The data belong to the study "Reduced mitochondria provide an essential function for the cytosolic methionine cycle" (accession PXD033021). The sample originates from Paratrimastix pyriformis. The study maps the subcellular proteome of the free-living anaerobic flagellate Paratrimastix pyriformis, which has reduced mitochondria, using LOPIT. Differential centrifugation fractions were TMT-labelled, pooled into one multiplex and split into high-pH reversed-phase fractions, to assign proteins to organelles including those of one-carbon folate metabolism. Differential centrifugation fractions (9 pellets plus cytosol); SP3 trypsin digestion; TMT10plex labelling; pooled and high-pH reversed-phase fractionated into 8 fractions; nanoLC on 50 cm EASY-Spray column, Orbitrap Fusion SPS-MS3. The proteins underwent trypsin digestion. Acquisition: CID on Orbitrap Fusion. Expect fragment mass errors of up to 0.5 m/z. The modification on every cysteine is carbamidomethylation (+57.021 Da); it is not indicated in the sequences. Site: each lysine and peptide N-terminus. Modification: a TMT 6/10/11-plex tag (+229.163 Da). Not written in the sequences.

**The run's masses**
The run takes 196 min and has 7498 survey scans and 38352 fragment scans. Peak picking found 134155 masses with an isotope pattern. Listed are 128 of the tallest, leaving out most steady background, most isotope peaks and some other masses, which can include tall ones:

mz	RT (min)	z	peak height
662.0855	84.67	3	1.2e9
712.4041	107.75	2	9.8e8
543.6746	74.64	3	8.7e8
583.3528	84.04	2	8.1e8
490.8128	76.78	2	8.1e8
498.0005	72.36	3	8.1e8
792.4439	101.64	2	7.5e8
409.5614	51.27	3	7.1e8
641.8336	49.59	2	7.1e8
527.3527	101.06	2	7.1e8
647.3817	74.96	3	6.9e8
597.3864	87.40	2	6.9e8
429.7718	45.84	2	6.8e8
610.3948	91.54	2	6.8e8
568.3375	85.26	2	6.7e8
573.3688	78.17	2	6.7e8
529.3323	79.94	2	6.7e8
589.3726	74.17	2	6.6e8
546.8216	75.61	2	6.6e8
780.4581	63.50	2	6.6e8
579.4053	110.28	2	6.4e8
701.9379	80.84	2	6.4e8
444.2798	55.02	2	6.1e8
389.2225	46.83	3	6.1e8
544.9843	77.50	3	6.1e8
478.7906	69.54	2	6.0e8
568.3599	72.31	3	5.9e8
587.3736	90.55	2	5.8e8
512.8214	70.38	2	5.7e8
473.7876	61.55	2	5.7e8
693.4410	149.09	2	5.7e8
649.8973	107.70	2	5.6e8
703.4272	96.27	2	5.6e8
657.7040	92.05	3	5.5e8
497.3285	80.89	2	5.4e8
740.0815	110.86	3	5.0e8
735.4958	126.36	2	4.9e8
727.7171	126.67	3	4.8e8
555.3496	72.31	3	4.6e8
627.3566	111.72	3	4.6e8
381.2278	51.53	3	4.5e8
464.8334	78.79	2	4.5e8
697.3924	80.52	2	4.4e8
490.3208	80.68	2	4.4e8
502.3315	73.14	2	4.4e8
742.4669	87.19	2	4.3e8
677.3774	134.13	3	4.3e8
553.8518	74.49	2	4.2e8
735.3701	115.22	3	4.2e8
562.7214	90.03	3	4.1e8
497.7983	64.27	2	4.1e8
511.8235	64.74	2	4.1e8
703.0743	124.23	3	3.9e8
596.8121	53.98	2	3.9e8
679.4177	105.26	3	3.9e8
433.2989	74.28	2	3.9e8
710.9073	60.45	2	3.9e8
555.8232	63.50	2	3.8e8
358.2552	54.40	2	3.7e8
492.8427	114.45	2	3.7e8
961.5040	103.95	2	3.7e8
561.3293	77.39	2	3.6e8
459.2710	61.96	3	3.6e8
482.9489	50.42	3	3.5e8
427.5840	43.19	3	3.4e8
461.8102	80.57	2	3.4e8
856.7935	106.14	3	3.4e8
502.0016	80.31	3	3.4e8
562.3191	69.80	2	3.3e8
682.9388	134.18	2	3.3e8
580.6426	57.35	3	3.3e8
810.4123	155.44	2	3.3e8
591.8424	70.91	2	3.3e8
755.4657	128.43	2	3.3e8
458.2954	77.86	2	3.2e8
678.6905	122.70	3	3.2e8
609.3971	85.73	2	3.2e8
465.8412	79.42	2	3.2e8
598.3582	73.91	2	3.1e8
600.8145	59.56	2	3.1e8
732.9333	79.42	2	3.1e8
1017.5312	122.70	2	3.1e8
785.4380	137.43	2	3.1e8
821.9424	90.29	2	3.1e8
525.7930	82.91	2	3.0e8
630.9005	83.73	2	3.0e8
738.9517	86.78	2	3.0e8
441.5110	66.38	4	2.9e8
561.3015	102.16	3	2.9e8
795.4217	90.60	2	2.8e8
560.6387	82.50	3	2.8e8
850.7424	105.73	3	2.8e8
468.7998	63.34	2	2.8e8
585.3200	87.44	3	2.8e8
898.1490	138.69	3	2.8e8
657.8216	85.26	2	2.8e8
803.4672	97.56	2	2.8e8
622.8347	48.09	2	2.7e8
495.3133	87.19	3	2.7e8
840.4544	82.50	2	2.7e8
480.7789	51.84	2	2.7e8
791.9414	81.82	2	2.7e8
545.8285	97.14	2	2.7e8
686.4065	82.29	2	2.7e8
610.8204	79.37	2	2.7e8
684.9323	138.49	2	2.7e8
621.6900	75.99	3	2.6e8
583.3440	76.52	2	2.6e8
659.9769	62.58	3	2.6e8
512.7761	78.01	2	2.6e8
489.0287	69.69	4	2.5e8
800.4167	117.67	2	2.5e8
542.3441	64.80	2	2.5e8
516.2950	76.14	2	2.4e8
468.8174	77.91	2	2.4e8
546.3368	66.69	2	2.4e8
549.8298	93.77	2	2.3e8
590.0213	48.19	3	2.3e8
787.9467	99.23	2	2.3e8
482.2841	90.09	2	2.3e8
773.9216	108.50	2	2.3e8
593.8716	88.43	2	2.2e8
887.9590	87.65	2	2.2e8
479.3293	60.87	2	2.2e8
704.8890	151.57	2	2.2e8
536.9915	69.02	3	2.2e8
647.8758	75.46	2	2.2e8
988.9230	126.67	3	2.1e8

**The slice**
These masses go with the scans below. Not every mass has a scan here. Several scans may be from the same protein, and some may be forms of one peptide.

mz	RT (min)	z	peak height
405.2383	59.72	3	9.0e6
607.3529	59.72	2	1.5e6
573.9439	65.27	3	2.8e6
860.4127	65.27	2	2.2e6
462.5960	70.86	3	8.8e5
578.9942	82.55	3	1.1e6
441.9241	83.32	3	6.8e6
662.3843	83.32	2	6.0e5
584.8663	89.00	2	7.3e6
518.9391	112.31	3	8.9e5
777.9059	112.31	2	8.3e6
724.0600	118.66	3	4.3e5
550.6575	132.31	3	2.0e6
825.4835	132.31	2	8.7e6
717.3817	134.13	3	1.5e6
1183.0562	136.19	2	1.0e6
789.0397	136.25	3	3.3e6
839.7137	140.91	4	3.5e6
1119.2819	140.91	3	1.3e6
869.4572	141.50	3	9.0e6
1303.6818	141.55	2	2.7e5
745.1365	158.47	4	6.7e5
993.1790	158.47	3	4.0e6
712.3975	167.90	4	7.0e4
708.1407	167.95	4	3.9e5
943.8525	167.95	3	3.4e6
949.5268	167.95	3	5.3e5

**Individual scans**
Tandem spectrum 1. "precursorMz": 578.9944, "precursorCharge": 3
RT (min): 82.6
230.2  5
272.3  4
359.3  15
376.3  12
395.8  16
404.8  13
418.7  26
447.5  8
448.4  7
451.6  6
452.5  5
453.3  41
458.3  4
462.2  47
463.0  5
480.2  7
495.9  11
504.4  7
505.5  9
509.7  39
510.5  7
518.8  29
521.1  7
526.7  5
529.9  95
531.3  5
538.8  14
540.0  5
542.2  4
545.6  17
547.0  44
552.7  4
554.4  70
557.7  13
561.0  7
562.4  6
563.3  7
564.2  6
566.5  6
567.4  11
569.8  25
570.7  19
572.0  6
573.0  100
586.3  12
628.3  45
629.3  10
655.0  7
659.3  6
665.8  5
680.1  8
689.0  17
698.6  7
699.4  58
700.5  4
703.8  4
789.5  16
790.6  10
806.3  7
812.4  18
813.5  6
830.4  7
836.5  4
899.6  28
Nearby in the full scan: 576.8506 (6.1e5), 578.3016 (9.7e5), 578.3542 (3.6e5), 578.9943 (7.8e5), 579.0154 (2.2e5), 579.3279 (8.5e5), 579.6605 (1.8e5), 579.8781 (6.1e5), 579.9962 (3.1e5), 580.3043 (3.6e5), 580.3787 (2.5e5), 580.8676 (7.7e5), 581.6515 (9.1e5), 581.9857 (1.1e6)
Top candidate: EVQIHSIAPGDALR
ID confidence: high, 99%
Ion assignments: y5 = 531.3 | y6 +P = 628.3 | y8 +IA = 812.4 | y9 +S = 899.6 | b2 +EV = 458.3 | b3 +Q = 586.3 | b5 +IH = 836.5 | b5^2+ = 418.7 | b6^2+ +S = 462.2 | b8^2+ +IA = 554.4 | b8-18^2+ = 545.6 | y3 or b1 = 359.3 | y10^2+ or b7^2+ = 518.8 | b11-18^2+ or y13-18^2+ = 680.1 | b11^2+ or y13^2+ = 689.0 | y7 or b4 = 699.4 | precursor-18^3+ = 573.0 | y6 M+1 = 629.3 | y8 M+1 = 813.5

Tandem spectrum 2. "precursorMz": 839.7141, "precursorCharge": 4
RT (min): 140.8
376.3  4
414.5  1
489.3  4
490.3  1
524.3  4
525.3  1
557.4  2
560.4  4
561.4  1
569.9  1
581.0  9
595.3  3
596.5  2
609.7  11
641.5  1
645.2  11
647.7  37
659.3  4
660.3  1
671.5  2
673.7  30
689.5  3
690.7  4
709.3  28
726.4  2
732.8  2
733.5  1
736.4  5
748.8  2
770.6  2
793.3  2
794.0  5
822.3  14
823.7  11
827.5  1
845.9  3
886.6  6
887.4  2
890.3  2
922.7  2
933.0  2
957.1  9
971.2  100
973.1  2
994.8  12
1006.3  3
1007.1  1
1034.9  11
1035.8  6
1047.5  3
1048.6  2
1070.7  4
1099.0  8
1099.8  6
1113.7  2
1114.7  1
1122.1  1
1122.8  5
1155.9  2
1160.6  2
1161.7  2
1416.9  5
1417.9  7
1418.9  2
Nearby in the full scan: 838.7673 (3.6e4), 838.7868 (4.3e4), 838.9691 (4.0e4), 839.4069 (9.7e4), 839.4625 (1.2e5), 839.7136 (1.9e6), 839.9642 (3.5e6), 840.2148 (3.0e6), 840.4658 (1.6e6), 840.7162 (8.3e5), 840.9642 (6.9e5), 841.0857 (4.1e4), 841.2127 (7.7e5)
Top candidate: DQWYPQLGAGAPAWDKPVDIEAIK
ID confidence: high, 99%
Ion assignments: y1 +K = 376.3 | y2 +I = 489.3 | y3 +A = 560.4 | y4 +E = 689.5 | y8 = 1113.7 | y13^3+ = 647.7 | y14^2+ +A = 1006.3 | y15^2+ +G = 1034.9 | y17^2+ +GA = 1099.0 | b3 +DQW = 659.3 | b4 +Y = 822.3 | b6 +PQ = 1047.5 | b7^2+ +L = 581.0 | b9^2+ +GA = 645.2 | b10^2+ +G = 673.7 | b11 +A = 1416.9 | b11^2+ = 709.3 | y2 M+1 = 490.3 | y3 M+1 = 561.4 | b3 M+1 = 660.3 | y8 M+1 = 1114.7

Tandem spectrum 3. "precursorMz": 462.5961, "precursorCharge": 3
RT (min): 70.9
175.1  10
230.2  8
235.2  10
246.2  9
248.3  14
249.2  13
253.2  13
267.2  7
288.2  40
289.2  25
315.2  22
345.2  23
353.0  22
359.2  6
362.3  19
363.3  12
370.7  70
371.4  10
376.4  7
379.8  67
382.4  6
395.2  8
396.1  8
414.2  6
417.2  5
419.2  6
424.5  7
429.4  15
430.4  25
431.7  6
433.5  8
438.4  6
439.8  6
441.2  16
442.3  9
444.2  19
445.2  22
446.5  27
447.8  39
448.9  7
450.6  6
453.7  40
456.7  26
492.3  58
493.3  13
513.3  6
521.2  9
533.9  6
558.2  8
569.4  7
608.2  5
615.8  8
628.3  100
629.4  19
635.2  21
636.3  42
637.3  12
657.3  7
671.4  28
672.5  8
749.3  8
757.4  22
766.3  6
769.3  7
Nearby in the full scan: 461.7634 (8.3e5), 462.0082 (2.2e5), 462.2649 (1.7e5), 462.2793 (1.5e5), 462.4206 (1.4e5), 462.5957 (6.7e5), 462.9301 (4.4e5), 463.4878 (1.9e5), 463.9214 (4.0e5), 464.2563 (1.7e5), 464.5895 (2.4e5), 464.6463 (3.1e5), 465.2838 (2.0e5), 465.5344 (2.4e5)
Top candidate: IVADEHFVAR
ID confidence: high, 99%
Ion assignments: y1 +R = 175.1 | y2 +A = 246.2 | y3 +V = 345.2 | y4 +F = 492.3 | b4 = 628.3 | b5 +E = 757.4 | b6^2+ +H = 447.8 | b7^2+ +F = 521.2 | y5^2+ or a1 = 315.2 | precursor-18^3+ = 456.7 | y4 M+1 = 493.3

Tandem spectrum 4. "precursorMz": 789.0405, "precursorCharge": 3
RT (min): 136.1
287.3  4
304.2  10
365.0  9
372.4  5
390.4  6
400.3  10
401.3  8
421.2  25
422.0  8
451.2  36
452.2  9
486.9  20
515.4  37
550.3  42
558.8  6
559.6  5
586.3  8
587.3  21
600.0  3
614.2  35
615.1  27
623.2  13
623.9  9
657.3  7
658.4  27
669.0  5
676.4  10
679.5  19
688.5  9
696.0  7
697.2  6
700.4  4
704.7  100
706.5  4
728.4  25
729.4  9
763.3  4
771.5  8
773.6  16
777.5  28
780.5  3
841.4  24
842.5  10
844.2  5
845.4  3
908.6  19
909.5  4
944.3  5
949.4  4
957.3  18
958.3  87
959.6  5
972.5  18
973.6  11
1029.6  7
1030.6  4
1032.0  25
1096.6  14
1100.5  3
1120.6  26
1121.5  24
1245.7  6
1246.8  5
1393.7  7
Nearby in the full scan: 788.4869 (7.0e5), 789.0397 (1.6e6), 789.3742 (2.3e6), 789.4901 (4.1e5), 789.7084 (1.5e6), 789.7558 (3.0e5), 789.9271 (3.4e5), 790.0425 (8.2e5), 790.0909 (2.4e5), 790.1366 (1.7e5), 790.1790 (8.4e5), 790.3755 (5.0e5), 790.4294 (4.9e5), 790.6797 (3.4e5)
Top candidate: CPQILMGSEYYDEVFER
ID confidence: high, 99%
Ion assignments: y2 +ER = 304.2 | y3 +F = 451.2 | y4 +V = 550.3 | y5 +E = 679.5 | y7 +YD = 957.3 | y8 +Y = 1120.6 | y10^2+ +SE = 669.0 | y11 +G = 1393.7 | b1 +C = 390.4 | b4 +PQI = 728.4 | b4^2+ = 365.0 | b5 +L = 841.4 | b5^2+ = 421.2 | b6 +M = 972.5 | b7 +G = 1029.6 | b7^2+ = 515.4 | b8^2+ +S = 558.8 | b9 +E = 1245.7 | b9^2+ = 623.2 | b10^2+ +Y = 704.7 | b13^2+ +YDE = 908.6 | b14^2+ +V = 958.3 | b15^2+ +F = 1032.0 | y11-18^2+ = 688.5 | b9-18^2+ = 614.2 | b10-18^2+ = 696.0 | a3 = 587.3 | a4 = 700.4 | b11-18^2+ or y6-17 = 777.5 | y3 M+1 = 452.2 | b4 M+1 = 729.4 | b5 M+1 = 842.5 | b6 M+1 = 973.6 | b7 M+1 = 1030.6 | b9 M+1 = 1246.8

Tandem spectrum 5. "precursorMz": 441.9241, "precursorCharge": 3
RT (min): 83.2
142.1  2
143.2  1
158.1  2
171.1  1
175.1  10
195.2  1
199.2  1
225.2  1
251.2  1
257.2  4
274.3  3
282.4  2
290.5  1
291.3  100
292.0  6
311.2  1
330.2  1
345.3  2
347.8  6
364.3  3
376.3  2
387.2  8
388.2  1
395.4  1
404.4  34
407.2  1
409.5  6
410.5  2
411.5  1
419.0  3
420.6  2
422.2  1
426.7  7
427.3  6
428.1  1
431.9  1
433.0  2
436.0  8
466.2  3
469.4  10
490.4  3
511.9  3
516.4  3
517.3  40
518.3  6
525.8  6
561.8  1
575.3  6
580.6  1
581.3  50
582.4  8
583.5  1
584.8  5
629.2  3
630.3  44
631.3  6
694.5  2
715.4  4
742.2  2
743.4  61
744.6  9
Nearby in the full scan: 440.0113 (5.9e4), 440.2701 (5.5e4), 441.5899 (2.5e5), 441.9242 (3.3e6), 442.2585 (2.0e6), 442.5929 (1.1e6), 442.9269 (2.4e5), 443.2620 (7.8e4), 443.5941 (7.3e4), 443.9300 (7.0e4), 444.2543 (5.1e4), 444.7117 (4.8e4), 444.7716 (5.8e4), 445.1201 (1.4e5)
Top candidate: DGDLIHGLVR
ID confidence: high, 99%
Ion assignments: y1 +R = 175.1 | y2 +V = 274.3 | y3 +L = 387.2 | y5 +HG = 581.3 | y5^2+ = 291.3 | y6^2+ +I = 347.8 | y7^2+ +L = 404.4 | y9^2+ +GD = 490.4 | b1 +D = 345.3 | b3 +GD = 517.3 | b4 +L = 630.3 | b5 +I = 743.4 | b7^2+ +HG = 469.4 | b8^2+ +L = 525.8 | b9^2+ +V = 575.3 | y1-17 = 158.1 | y2-17 = 257.2 | y4-17 = 427.3 | y3 M+1 = 388.2 | y4-17 M+1 = 428.1 | b3 M+1 = 518.3 | y5 M+1 = 582.4 | b4 M+1 = 631.3

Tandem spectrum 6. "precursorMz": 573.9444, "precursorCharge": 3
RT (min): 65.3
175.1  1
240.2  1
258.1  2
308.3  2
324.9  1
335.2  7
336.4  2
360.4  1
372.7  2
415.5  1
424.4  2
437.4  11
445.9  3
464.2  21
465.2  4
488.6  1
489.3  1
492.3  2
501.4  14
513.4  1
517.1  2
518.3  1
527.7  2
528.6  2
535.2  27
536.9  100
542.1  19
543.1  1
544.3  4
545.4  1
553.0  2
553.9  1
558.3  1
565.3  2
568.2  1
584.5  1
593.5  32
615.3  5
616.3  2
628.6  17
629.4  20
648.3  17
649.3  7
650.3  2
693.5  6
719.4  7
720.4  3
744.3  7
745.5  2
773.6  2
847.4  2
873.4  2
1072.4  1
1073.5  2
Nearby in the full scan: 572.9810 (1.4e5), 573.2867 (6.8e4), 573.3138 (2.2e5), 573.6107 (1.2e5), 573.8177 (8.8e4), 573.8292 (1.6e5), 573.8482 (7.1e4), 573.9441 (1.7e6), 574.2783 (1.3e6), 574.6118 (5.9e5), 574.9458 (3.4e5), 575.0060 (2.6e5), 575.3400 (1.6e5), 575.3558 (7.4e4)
Top candidate: DQAAEEQALAECR
ID confidence: high, 99%
Ion assignments: y2 +CR = 335.2 | y3 +E = 464.2 | y4 +A = 535.2 | y5 +L = 648.3 | y6 +A = 719.4 | y7 +Q = 847.4 | b3 +DQA = 544.3 | b4 +A = 615.3 | b5 +E = 744.3 | b5^2+ = 372.7 | b6 +E = 873.4 | b6^2+ = 437.4 | b7^2+ +Q = 501.4 | b8 +A = 1072.4 | b8^2+ = 536.9 | b9^2+ +L = 593.5 | b10^2+ +A = 628.6 | b11^2+ +E = 693.5 | y4-18 = 517.1 | b8-18^2+ = 527.7 | y3 M+1 = 465.2 | b3 M+1 = 545.4 | b4 M+1 = 616.3 | y5 M+1 = 649.3 | y6 M+1 = 720.4 | b5 M+1 = 745.5

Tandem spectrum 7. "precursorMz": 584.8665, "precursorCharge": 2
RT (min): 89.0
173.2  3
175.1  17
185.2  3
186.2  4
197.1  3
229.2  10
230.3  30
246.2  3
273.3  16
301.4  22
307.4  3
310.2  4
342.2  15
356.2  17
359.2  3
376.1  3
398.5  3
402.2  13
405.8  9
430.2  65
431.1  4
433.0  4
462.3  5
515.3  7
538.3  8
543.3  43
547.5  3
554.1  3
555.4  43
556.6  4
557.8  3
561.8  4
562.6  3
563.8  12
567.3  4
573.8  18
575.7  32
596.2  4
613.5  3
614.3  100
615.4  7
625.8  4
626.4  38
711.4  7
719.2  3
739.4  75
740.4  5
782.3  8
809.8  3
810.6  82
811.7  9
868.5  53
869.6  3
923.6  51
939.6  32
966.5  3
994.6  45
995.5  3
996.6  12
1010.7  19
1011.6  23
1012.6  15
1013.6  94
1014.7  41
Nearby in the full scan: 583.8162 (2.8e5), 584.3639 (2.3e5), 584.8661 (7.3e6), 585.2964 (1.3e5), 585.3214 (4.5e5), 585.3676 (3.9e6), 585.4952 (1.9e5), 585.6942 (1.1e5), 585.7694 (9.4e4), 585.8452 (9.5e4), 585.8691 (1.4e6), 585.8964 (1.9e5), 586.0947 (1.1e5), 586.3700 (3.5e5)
Top candidate: AELAPVLAR
ID confidence: high, 99%
Ion assignments: y1 +R = 175.1 | y2 +A = 246.2 | y3 +L = 359.2 | y5 +PV = 555.4 | y6 +A = 626.4 | y7 +L = 739.4 | y8 +E = 868.5 | b1 +A = 301.4 | b2 +E = 430.2 | b3 +L = 543.3 | b4 +A = 614.3 | b5 +P = 711.4 | b6 +V = 810.6 | b7 +L = 923.6 | b8 +A = 994.6 | y2-17 = 229.2 | y3-17 = 342.2 | y5-17 = 538.3 | a1 = 273.3 | a2 = 402.2 | a3 = 515.3 | precursor-18^2+ = 575.7 | b2 M+1 = 431.1 | b4 M+1 = 615.4 | y7 M+1 = 740.4 | b6 M+1 = 811.7 | y8 M+1 = 869.6 | b8 M+1 = 995.5

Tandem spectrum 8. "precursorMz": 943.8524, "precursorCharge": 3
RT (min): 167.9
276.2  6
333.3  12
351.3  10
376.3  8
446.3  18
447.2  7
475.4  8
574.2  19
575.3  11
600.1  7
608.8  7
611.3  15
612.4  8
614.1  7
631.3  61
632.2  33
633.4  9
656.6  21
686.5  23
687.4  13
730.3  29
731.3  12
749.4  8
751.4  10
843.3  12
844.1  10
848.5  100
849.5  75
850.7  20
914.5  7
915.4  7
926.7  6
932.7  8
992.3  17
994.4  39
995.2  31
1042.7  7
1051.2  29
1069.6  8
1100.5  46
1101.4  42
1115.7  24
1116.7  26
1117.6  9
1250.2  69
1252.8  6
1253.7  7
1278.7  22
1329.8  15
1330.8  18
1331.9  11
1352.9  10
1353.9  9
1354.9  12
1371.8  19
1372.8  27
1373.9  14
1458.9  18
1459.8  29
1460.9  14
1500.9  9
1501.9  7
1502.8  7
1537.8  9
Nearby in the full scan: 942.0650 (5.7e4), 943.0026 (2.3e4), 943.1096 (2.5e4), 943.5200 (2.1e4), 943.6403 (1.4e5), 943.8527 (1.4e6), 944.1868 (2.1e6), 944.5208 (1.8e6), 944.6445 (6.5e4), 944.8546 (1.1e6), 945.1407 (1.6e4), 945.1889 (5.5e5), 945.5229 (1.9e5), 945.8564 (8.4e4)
Top candidate: LDYQVPGITIEPTMQALVGQLGTR
ID confidence: high, 99%
Ion assignments: y2 +TR = 276.2 | y3 +G = 333.3 | y4 +L = 446.3 | y5 +Q = 574.2 | y6 +G = 631.3 | y7 +V = 730.3 | y8 +L = 843.3 | y10 +QA = 1042.7 | y13 +PTM = 1371.8 | y13^2+ = 686.5 | y14 +E = 1500.9 | y14^2+ = 751.4 | b4 = 749.4 | b5 +V = 848.5 | b8 +PGI = 1115.7 | b9^2+ +T = 608.8 | b10 +I = 1329.8 | b11 +E = 1458.9 | b16^2+ = 994.4 | b18^2+ +LV = 1100.5 | b12-18 = 1537.8 | y4 M+1 = 447.2 | y6 M+1 = 632.2 | y14 M+1 = 1501.9

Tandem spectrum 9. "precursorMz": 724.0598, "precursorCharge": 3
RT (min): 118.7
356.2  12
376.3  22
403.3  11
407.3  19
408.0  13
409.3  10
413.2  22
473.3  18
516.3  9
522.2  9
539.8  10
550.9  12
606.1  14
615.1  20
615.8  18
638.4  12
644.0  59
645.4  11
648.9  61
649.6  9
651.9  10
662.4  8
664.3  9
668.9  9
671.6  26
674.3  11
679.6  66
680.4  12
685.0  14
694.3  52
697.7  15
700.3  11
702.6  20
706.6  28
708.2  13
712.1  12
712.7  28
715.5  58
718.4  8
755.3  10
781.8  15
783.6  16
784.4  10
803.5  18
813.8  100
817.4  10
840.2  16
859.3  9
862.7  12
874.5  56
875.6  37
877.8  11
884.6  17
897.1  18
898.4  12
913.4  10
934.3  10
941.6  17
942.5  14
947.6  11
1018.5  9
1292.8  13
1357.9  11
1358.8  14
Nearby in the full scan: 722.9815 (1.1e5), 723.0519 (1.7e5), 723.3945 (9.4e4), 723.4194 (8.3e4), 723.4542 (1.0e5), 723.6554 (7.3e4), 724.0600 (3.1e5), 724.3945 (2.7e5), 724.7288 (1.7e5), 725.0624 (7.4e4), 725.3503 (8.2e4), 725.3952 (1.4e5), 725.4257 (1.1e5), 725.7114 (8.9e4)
Top candidate: LVLTM[Oxidation]APEEGAPAELEVR
ID confidence: fairly high, 90%
Ion assignments: y3 +EVR = 403.3 | y4 +L = 516.3 | y5 +E = 645.4 | y7 +PA = 813.8 | y7^2+ = 407.3 | y8 +A = 884.6 | y9 +G = 941.6 | y12^2+ +PEE = 648.9 | b5 = 803.5 | b6 +A = 874.5 | b9^2+ +PEE = 615.8 | b10^2+ +G = 644.0 | b11 +A = 1357.9 | b11^2+ = 679.6 | b4-18 = 638.4 | precursor-18^3+ = 718.4 | b6 M+1 = 875.6

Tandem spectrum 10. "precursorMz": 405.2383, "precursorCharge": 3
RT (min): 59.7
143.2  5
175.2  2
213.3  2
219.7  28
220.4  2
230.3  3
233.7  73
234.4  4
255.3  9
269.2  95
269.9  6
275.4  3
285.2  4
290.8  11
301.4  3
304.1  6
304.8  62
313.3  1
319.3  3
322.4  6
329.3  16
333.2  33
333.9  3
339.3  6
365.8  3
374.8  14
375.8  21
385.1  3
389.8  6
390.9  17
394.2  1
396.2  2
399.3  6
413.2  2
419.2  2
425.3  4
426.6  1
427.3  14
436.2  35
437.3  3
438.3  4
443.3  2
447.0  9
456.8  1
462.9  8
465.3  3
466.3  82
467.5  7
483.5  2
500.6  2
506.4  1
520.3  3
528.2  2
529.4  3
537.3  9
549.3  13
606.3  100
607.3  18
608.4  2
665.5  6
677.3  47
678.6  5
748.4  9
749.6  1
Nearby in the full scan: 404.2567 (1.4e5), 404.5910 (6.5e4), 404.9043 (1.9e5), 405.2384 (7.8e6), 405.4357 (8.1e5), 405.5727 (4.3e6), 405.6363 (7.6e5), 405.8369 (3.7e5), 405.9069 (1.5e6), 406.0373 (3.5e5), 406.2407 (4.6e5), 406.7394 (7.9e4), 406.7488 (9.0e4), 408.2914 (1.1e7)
Top candidate: VHAAGINFR
ID confidence: high, 99%
Ion assignments: y1 +R = 175.2 | y3 +NF = 436.2 | y4 +I = 549.3 | y4^2+ = 275.4 | y5 +G = 606.3 | y6 +A = 677.3 | y6^2+ = 339.3 | y7 +A = 748.4 | y7^2+ = 374.8 | b1 +V = 329.3 | b2 +H = 466.3 | b2^2+ = 233.7 | b3 +A = 537.3 | b3^2+ = 269.2 | b4^2+ +A = 304.8 | b5 +G = 665.5 | b5^2+ = 333.2 | b6^2+ +I = 389.8 | b7^2+ +N = 447.0 | y3 M+1 = 437.3 | b2 M+1 = 467.5 | y5 M+1 = 607.3

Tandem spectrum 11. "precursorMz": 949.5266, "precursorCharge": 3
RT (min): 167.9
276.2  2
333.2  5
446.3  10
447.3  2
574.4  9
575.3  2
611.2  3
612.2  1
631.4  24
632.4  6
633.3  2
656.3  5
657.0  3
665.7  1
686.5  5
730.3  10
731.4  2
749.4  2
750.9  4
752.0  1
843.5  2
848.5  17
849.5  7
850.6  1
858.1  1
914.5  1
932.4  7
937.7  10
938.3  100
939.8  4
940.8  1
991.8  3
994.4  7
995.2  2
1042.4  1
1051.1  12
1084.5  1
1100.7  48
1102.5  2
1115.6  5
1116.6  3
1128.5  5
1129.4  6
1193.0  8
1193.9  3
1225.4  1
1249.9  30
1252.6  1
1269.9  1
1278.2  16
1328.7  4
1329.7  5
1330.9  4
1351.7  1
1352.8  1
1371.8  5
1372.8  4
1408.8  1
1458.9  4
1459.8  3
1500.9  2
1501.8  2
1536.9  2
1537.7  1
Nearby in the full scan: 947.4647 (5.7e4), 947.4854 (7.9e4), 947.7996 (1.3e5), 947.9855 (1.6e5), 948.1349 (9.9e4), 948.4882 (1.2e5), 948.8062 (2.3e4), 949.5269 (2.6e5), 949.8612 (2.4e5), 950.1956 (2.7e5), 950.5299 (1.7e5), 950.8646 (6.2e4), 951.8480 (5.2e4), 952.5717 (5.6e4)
Top candidate: LDYQVPGITIEPTM[Oxidation]QALVGQLGTR as its M+1 isotope
ID confidence: fairly high, 85%
Ion assignments: y2 +TR = 276.2 | y3 +G = 333.2 | y4 +L = 446.3 | y5 +Q = 574.4 | y6 +G = 631.4 | y8 +LV = 843.5 | y9 +A = 914.5 | b4 = 749.4 | b5 +V = 848.5 | b8 +PGI = 1115.6 | b10 +TI = 1329.7 | b11 +E = 1458.9 | y7 or b11^2+ = 730.3 | y4 M+1 = 447.3 | y5 M+1 = 575.3 | y6 M+1 = 632.4 | b5 M+1 = 849.5 | b8 M+1 = 1116.6 | b10 M+1 = 1330.9 | b11 M+1 = 1459.8

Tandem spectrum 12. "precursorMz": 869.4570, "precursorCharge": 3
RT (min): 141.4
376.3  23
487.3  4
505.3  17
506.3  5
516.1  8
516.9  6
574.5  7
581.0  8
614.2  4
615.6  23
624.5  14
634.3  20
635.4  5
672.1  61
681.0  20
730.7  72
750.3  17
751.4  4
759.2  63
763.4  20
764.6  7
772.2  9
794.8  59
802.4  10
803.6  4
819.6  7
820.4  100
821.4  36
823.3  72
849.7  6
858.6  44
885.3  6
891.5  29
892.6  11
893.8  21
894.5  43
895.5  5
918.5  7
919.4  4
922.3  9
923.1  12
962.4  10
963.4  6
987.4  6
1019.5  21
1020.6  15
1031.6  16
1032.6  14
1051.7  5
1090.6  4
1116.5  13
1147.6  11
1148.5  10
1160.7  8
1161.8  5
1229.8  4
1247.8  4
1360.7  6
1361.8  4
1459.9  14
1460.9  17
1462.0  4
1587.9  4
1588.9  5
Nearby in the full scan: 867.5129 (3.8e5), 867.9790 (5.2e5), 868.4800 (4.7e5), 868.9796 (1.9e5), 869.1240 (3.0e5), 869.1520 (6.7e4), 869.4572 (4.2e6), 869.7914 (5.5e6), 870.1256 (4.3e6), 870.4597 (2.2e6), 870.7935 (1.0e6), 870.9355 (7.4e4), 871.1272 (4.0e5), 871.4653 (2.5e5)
Top candidate: VNFCPAIESLVGAGAAGEEEK
ID confidence: high, 99%
Ion assignments: y1 +K = 376.3 | y2 +E = 505.3 | y3 +E = 634.3 | y4 +E = 763.4 | y5 +G = 820.4 | y6 +A = 891.5 | y7 +A = 962.4 | y8 +G = 1019.5 | y9 +A = 1090.6 | y10 +G = 1147.6 | y10^2+ = 574.5 | b4 = 750.3 | b6 +PA = 918.5 | b7 +I = 1031.6 | b8 +E = 1160.7 | b9 +S = 1247.8 | b10 +L = 1360.7 | b10^2+ = 681.0 | b11 +V = 1459.9 | b11^2+ = 730.7 | b12^2+ +G = 759.2 | b13 +A = 1587.9 | b13^2+ = 794.8 | b14^2+ +G = 823.3 | b15^2+ +A = 858.6 | b16^2+ +A = 893.8 | b17^2+ +G = 922.3 | b19^2+ +EE = 1051.7 | b20^2+ +E = 1116.5 | y2-18 = 487.3 | y5-18 = 802.4 | b10-18^2+ = 672.1 | y2 M+1 = 506.3 | y3 M+1 = 635.4 | b4 M+1 = 751.4 | y5-18 M+1 = 803.6 | y5 M+1 = 821.4 | y6 M+1 = 892.6 | b6 M+1 = 919.4 | y7 M+1 = 963.4 | y8 M+1 = 1020.6 | y10 M+1 = 1148.5 | b8 M+1 = 1161.8 | b10 M+1 = 1361.8

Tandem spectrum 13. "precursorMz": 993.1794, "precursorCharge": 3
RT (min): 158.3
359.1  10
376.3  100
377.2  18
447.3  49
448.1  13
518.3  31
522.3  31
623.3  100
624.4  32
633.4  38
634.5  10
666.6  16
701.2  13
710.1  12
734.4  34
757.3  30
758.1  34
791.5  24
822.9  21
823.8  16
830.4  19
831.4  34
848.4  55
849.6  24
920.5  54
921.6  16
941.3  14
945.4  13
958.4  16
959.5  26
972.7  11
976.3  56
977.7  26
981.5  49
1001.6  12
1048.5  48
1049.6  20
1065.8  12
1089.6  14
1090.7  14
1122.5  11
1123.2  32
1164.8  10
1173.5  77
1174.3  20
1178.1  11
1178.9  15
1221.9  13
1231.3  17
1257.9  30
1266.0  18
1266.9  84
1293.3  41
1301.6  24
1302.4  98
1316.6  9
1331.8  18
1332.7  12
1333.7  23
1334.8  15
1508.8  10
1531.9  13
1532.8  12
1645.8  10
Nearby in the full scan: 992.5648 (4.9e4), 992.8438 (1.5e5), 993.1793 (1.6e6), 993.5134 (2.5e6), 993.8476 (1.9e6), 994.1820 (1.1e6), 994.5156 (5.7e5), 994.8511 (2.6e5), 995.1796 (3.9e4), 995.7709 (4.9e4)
Top candidate: EYTPAEAGPWSLLDELQNTDAAK
ID confidence: high, 99%
Ion assignments: y1 +K = 376.3 | y2 +A = 447.3 | y3 +A = 518.3 | y4 +D = 633.4 | y5 +T = 734.4 | y6 +N = 848.4 | y8 +LQ = 1089.6 | y10 +DE = 1333.7 | y20^2+ = 1178.1 | b1 +E = 359.1 | b2 +Y = 522.3 | b3 +T = 623.3 | b5 +PA = 791.5 | b6 +E = 920.5 | b8 +AG = 1048.5 | b11^2+ +PWS = 710.1 | b12 +L = 1531.9 | b13^2+ +L = 822.9 | b15^2+ +DE = 945.4 | b16^2+ +L = 1001.6 | b17^2+ +Q = 1065.8 | b18^2+ +N = 1122.5 | b19^2+ +T = 1173.5 | b21^2+ +DA = 1266.0 | y6-18 = 830.4 | y6-17 = 831.4 | y7-18 = 958.4 | y7-17 = 959.5 | y10-17 = 1316.6 | y1 M+1 = 377.2 | b3 M+1 = 624.4 | y4 M+1 = 634.5 | y6 M+1 = 849.6 | b6 M+1 = 921.6 | b8 M+1 = 1049.6 | y10 M+1 = 1334.8 | b12 M+1 = 1532.8

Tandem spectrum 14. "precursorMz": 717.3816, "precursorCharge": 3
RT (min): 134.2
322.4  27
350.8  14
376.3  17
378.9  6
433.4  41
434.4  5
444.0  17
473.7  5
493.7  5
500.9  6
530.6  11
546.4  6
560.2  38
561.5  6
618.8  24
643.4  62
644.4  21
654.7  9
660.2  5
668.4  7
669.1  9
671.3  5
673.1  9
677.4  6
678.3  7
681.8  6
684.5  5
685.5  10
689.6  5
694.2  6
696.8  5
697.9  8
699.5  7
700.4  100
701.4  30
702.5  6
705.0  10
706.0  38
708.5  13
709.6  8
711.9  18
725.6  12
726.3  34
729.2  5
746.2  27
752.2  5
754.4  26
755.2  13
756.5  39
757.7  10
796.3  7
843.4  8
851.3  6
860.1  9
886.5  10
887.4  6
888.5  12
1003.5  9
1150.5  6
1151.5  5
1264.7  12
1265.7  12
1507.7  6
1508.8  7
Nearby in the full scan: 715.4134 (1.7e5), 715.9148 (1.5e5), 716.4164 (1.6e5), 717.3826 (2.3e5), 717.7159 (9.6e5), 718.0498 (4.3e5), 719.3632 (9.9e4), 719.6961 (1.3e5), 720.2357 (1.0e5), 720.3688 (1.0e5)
Top candidate: AAGMPVSCFNWGPLGK
ID confidence: high, 99%
Ion assignments: y1 +K = 376.3 | y2 +G = 433.4 | y3 +L = 546.4 | y4 +P = 643.4 | y4^2+ = 322.4 | y5 +G = 700.4 | y5^2+ = 350.8 | y6 +W = 886.5 | y6^2+ = 444.0 | y7^2+ +N = 500.9 | y9^2+ +CF = 654.7 | y10^2+ +S = 697.9 | b4 = 560.2 | b6 +PV = 756.5 | b7 +S = 843.4 | b8 +C = 1003.5 | b9 +F = 1150.5 | b10 +N = 1264.7 | b11^2+ +W = 726.3 | b12 +G = 1507.7 | b12^2+ = 754.4 | y2 M+1 = 434.4 | y4 M+1 = 644.4 | y5 M+1 = 701.4 | y6 M+1 = 887.4 | b9 M+1 = 1151.5 | b10 M+1 = 1265.7

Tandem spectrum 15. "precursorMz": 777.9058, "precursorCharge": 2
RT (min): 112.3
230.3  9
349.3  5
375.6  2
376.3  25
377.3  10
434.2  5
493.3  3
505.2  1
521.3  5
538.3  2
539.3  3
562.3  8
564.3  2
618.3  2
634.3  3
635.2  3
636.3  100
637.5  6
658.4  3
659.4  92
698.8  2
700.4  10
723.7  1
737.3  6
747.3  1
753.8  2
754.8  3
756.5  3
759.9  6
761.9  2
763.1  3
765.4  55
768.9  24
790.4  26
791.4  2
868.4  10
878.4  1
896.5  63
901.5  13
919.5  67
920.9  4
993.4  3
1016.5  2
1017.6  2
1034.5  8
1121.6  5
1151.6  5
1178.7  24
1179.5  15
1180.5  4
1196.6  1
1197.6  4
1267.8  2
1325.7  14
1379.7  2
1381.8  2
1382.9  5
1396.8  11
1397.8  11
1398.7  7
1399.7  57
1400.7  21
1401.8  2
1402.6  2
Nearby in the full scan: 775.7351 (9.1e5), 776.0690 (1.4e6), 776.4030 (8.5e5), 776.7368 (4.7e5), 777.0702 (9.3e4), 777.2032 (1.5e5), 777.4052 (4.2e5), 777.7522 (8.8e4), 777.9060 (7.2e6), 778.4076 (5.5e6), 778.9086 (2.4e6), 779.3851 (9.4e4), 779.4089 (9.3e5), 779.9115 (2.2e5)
Top candidate: FGSDEMPWK
ID confidence: high, 99%
Ion assignments: y1 +K = 376.3 | y2 +W = 562.3 | y3 +P = 659.4 | y4 +M = 790.4 | y5 +E = 919.5 | y6 +D = 1034.5 | y7 +S = 1121.6 | y8 +G = 1178.7 | b1 +F = 377.3 | b2 +G = 434.2 | b3 +S = 521.3 | b4 +D = 636.3 | b5 +E = 765.4 | b6 +M = 896.5 | b7 +P = 993.4 | y5-18 = 901.5 | y6-18 = 1016.5 | b4-18 = 618.3 | b6-18 = 878.4 | a1 = 349.3 | a3 = 493.3 | a5 = 737.3 | a6 = 868.4 | a8 = 1151.6 | precursor-18^2+ = 768.9 | b4 M+1 = 637.5 | y4 M+1 = 791.4

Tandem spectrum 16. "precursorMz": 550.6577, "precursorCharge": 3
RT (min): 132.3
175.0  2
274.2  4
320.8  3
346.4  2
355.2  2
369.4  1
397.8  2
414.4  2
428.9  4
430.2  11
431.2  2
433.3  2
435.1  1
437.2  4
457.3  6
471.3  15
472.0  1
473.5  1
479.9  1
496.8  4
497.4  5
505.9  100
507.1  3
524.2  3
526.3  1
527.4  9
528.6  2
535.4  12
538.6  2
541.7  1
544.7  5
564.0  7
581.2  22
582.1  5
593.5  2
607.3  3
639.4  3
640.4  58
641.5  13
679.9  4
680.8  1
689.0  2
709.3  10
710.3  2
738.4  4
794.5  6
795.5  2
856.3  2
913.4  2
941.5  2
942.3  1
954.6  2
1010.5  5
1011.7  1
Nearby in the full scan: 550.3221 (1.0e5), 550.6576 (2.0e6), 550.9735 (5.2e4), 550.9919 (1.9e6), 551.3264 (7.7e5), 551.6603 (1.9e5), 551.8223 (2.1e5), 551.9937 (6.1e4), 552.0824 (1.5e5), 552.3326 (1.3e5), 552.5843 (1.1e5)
Top candidate: LALLPGFQGSYVR
ID confidence: high, 99%
Ion assignments: y2 +VR = 274.2 | y3 +Y = 437.2 | y4 +S = 524.2 | y5 +G = 581.2 | y6 +Q = 709.3 | y6^2+ = 355.2 | y7^2+ +F = 428.9 | y8 +G = 913.4 | y8^2+ = 457.3 | y9 +P = 1010.5 | y9^2+ = 505.9 | b3 +LAL = 527.4 | b4 +L = 640.4 | b6 +PG = 794.5 | b6^2+ = 397.8 | b7^2+ +F = 471.3 | b8^2+ +Q = 535.4 | b9^2+ +G = 564.0 | b10^2+ +S = 607.3 | b12^2+ +YV = 738.4 | y4-17 = 507.1 | y9-18^2+ = 496.8 | b11-18^2+ = 679.9 | y5 M+1 = 582.1 | b4 M+1 = 641.5 | y6 M+1 = 710.3 | b6 M+1 = 795.5

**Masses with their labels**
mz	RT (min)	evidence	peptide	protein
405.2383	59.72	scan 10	VHAAGINFR	6-deoxyerythronolide-B synthase EryA1 (A0ABQ8UUU9)
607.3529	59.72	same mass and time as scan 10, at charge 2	VHAAGINFR	6-deoxyerythronolide-B synthase EryA1 (A0ABQ8UUU9)
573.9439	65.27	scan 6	DQAAEEQALAECR	6-deoxyerythronolide-B synthase EryA1 (A0ABQ8UUU9)
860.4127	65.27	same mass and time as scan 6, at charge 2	DQAAEEQALAECR	6-deoxyerythronolide-B synthase EryA1 (A0ABQ8UUU9)
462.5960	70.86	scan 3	IVADEHFVAR	6-deoxyerythronolide-B synthase EryA1 (A0ABQ8UUU9)
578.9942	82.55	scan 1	EVQIHSIAPGDALR	6-deoxyerythronolide-B synthase EryA1 (A0ABQ8UUU9)
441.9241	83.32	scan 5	DGDLIHGLVR	6-deoxyerythronolide-B synthase EryA1 (A0ABQ8UUU9)
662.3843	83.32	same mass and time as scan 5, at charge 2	DGDLIHGLVR	6-deoxyerythronolide-B synthase EryA1 (A0ABQ8UUU9)
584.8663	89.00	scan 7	AELAPVLAR	6-deoxyerythronolide-B synthase EryA1 (A0ABQ8UUU9)
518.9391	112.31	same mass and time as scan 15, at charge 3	FGSDEMPWK	6-deoxyerythronolide-B synthase EryA1 (A0ABQ8UUU9)
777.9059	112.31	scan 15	FGSDEMPWK	6-deoxyerythronolide-B synthase EryA1 (A0ABQ8UUU9)
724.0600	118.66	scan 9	LVLTM[Oxidation]APEEGAPAELEVR	6-deoxyerythronolide-B synthase EryA1 (A0ABQ8UUU9)
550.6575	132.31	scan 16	LALLPGFQGSYVR	6-deoxyerythronolide-B synthase EryA1 (A0ABQ8UUU9)
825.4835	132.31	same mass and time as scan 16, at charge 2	LALLPGFQGSYVR	6-deoxyerythronolide-B synthase EryA1 (A0ABQ8UUU9)
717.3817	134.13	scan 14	AAGMPVSCFNWGPLGK	6-deoxyerythronolide-B synthase EryA1 (A0ABQ8UUU9)
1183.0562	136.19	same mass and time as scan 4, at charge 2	CPQILMGSEYYDEVFER	6-deoxyerythronolide-B synthase EryA1 (A0ABQ8UUU9)
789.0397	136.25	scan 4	CPQILMGSEYYDEVFER	6-deoxyerythronolide-B synthase EryA1 (A0ABQ8UUU9)
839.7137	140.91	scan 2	DQWYPQLGAGAPAWDKPVDIEAIK	6-deoxyerythronolide-B synthase EryA1 (A0ABQ8UUU9)
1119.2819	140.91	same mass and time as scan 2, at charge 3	DQWYPQLGAGAPAWDKPVDIEAIK	6-deoxyerythronolide-B synthase EryA1 (A0ABQ8UUU9)
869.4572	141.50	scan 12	VNFCPAIESLVGAGAAGEEEK	6-deoxyerythronolide-B synthase EryA1 (A0ABQ8UUU9)
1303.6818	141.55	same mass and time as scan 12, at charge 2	VNFCPAIESLVGAGAAGEEEK	6-deoxyerythronolide-B synthase EryA1 (A0ABQ8UUU9)
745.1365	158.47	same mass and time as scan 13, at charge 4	EYTPAEAGPWSLLDELQNTDAAK	6-deoxyerythronolide-B synthase EryA1 (A0ABQ8UUU9)
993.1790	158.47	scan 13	EYTPAEAGPWSLLDELQNTDAAK	6-deoxyerythronolide-B synthase EryA1 (A0ABQ8UUU9)
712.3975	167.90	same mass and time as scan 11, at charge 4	LDYQVPGITIEPTM[Oxidation]QALVGQLGTR as its M+1 isotope	6-deoxyerythronolide-B synthase EryA1 (A0ABQ8UUU9)
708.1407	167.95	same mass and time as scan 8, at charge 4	LDYQVPGITIEPTMQALVGQLGTR	6-deoxyerythronolide-B synthase EryA1 (A0ABQ8UUU9)
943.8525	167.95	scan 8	LDYQVPGITIEPTMQALVGQLGTR	6-deoxyerythronolide-B synthase EryA1 (A0ABQ8UUU9)
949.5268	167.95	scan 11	LDYQVPGITIEPTM[Oxidation]QALVGQLGTR as its M+1 isotope	6-deoxyerythronolide-B synthase EryA1 (A0ABQ8UUU9)

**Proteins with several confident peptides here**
- Scans 1, 2, 3, 4, 5, 6, 7, 8, 9, 10, 11, 12, 13, 14, 15 and 16: 15 peptides of 6-deoxyerythronolide-B synthase EryA1 (PAPYR_2110, A0ABQ8UUU9). These scans cover residues 2680-2689, 2957-2980, 3022-3044, 3248-3268, 3328-3340, 3506-3519, 3566-3589, 3592-3608, 3871-3883, 4047-4055, 4088-4096, 4151-4160, 4380-4397, 4482-4490 and 4580-4595 of its 6229 residues.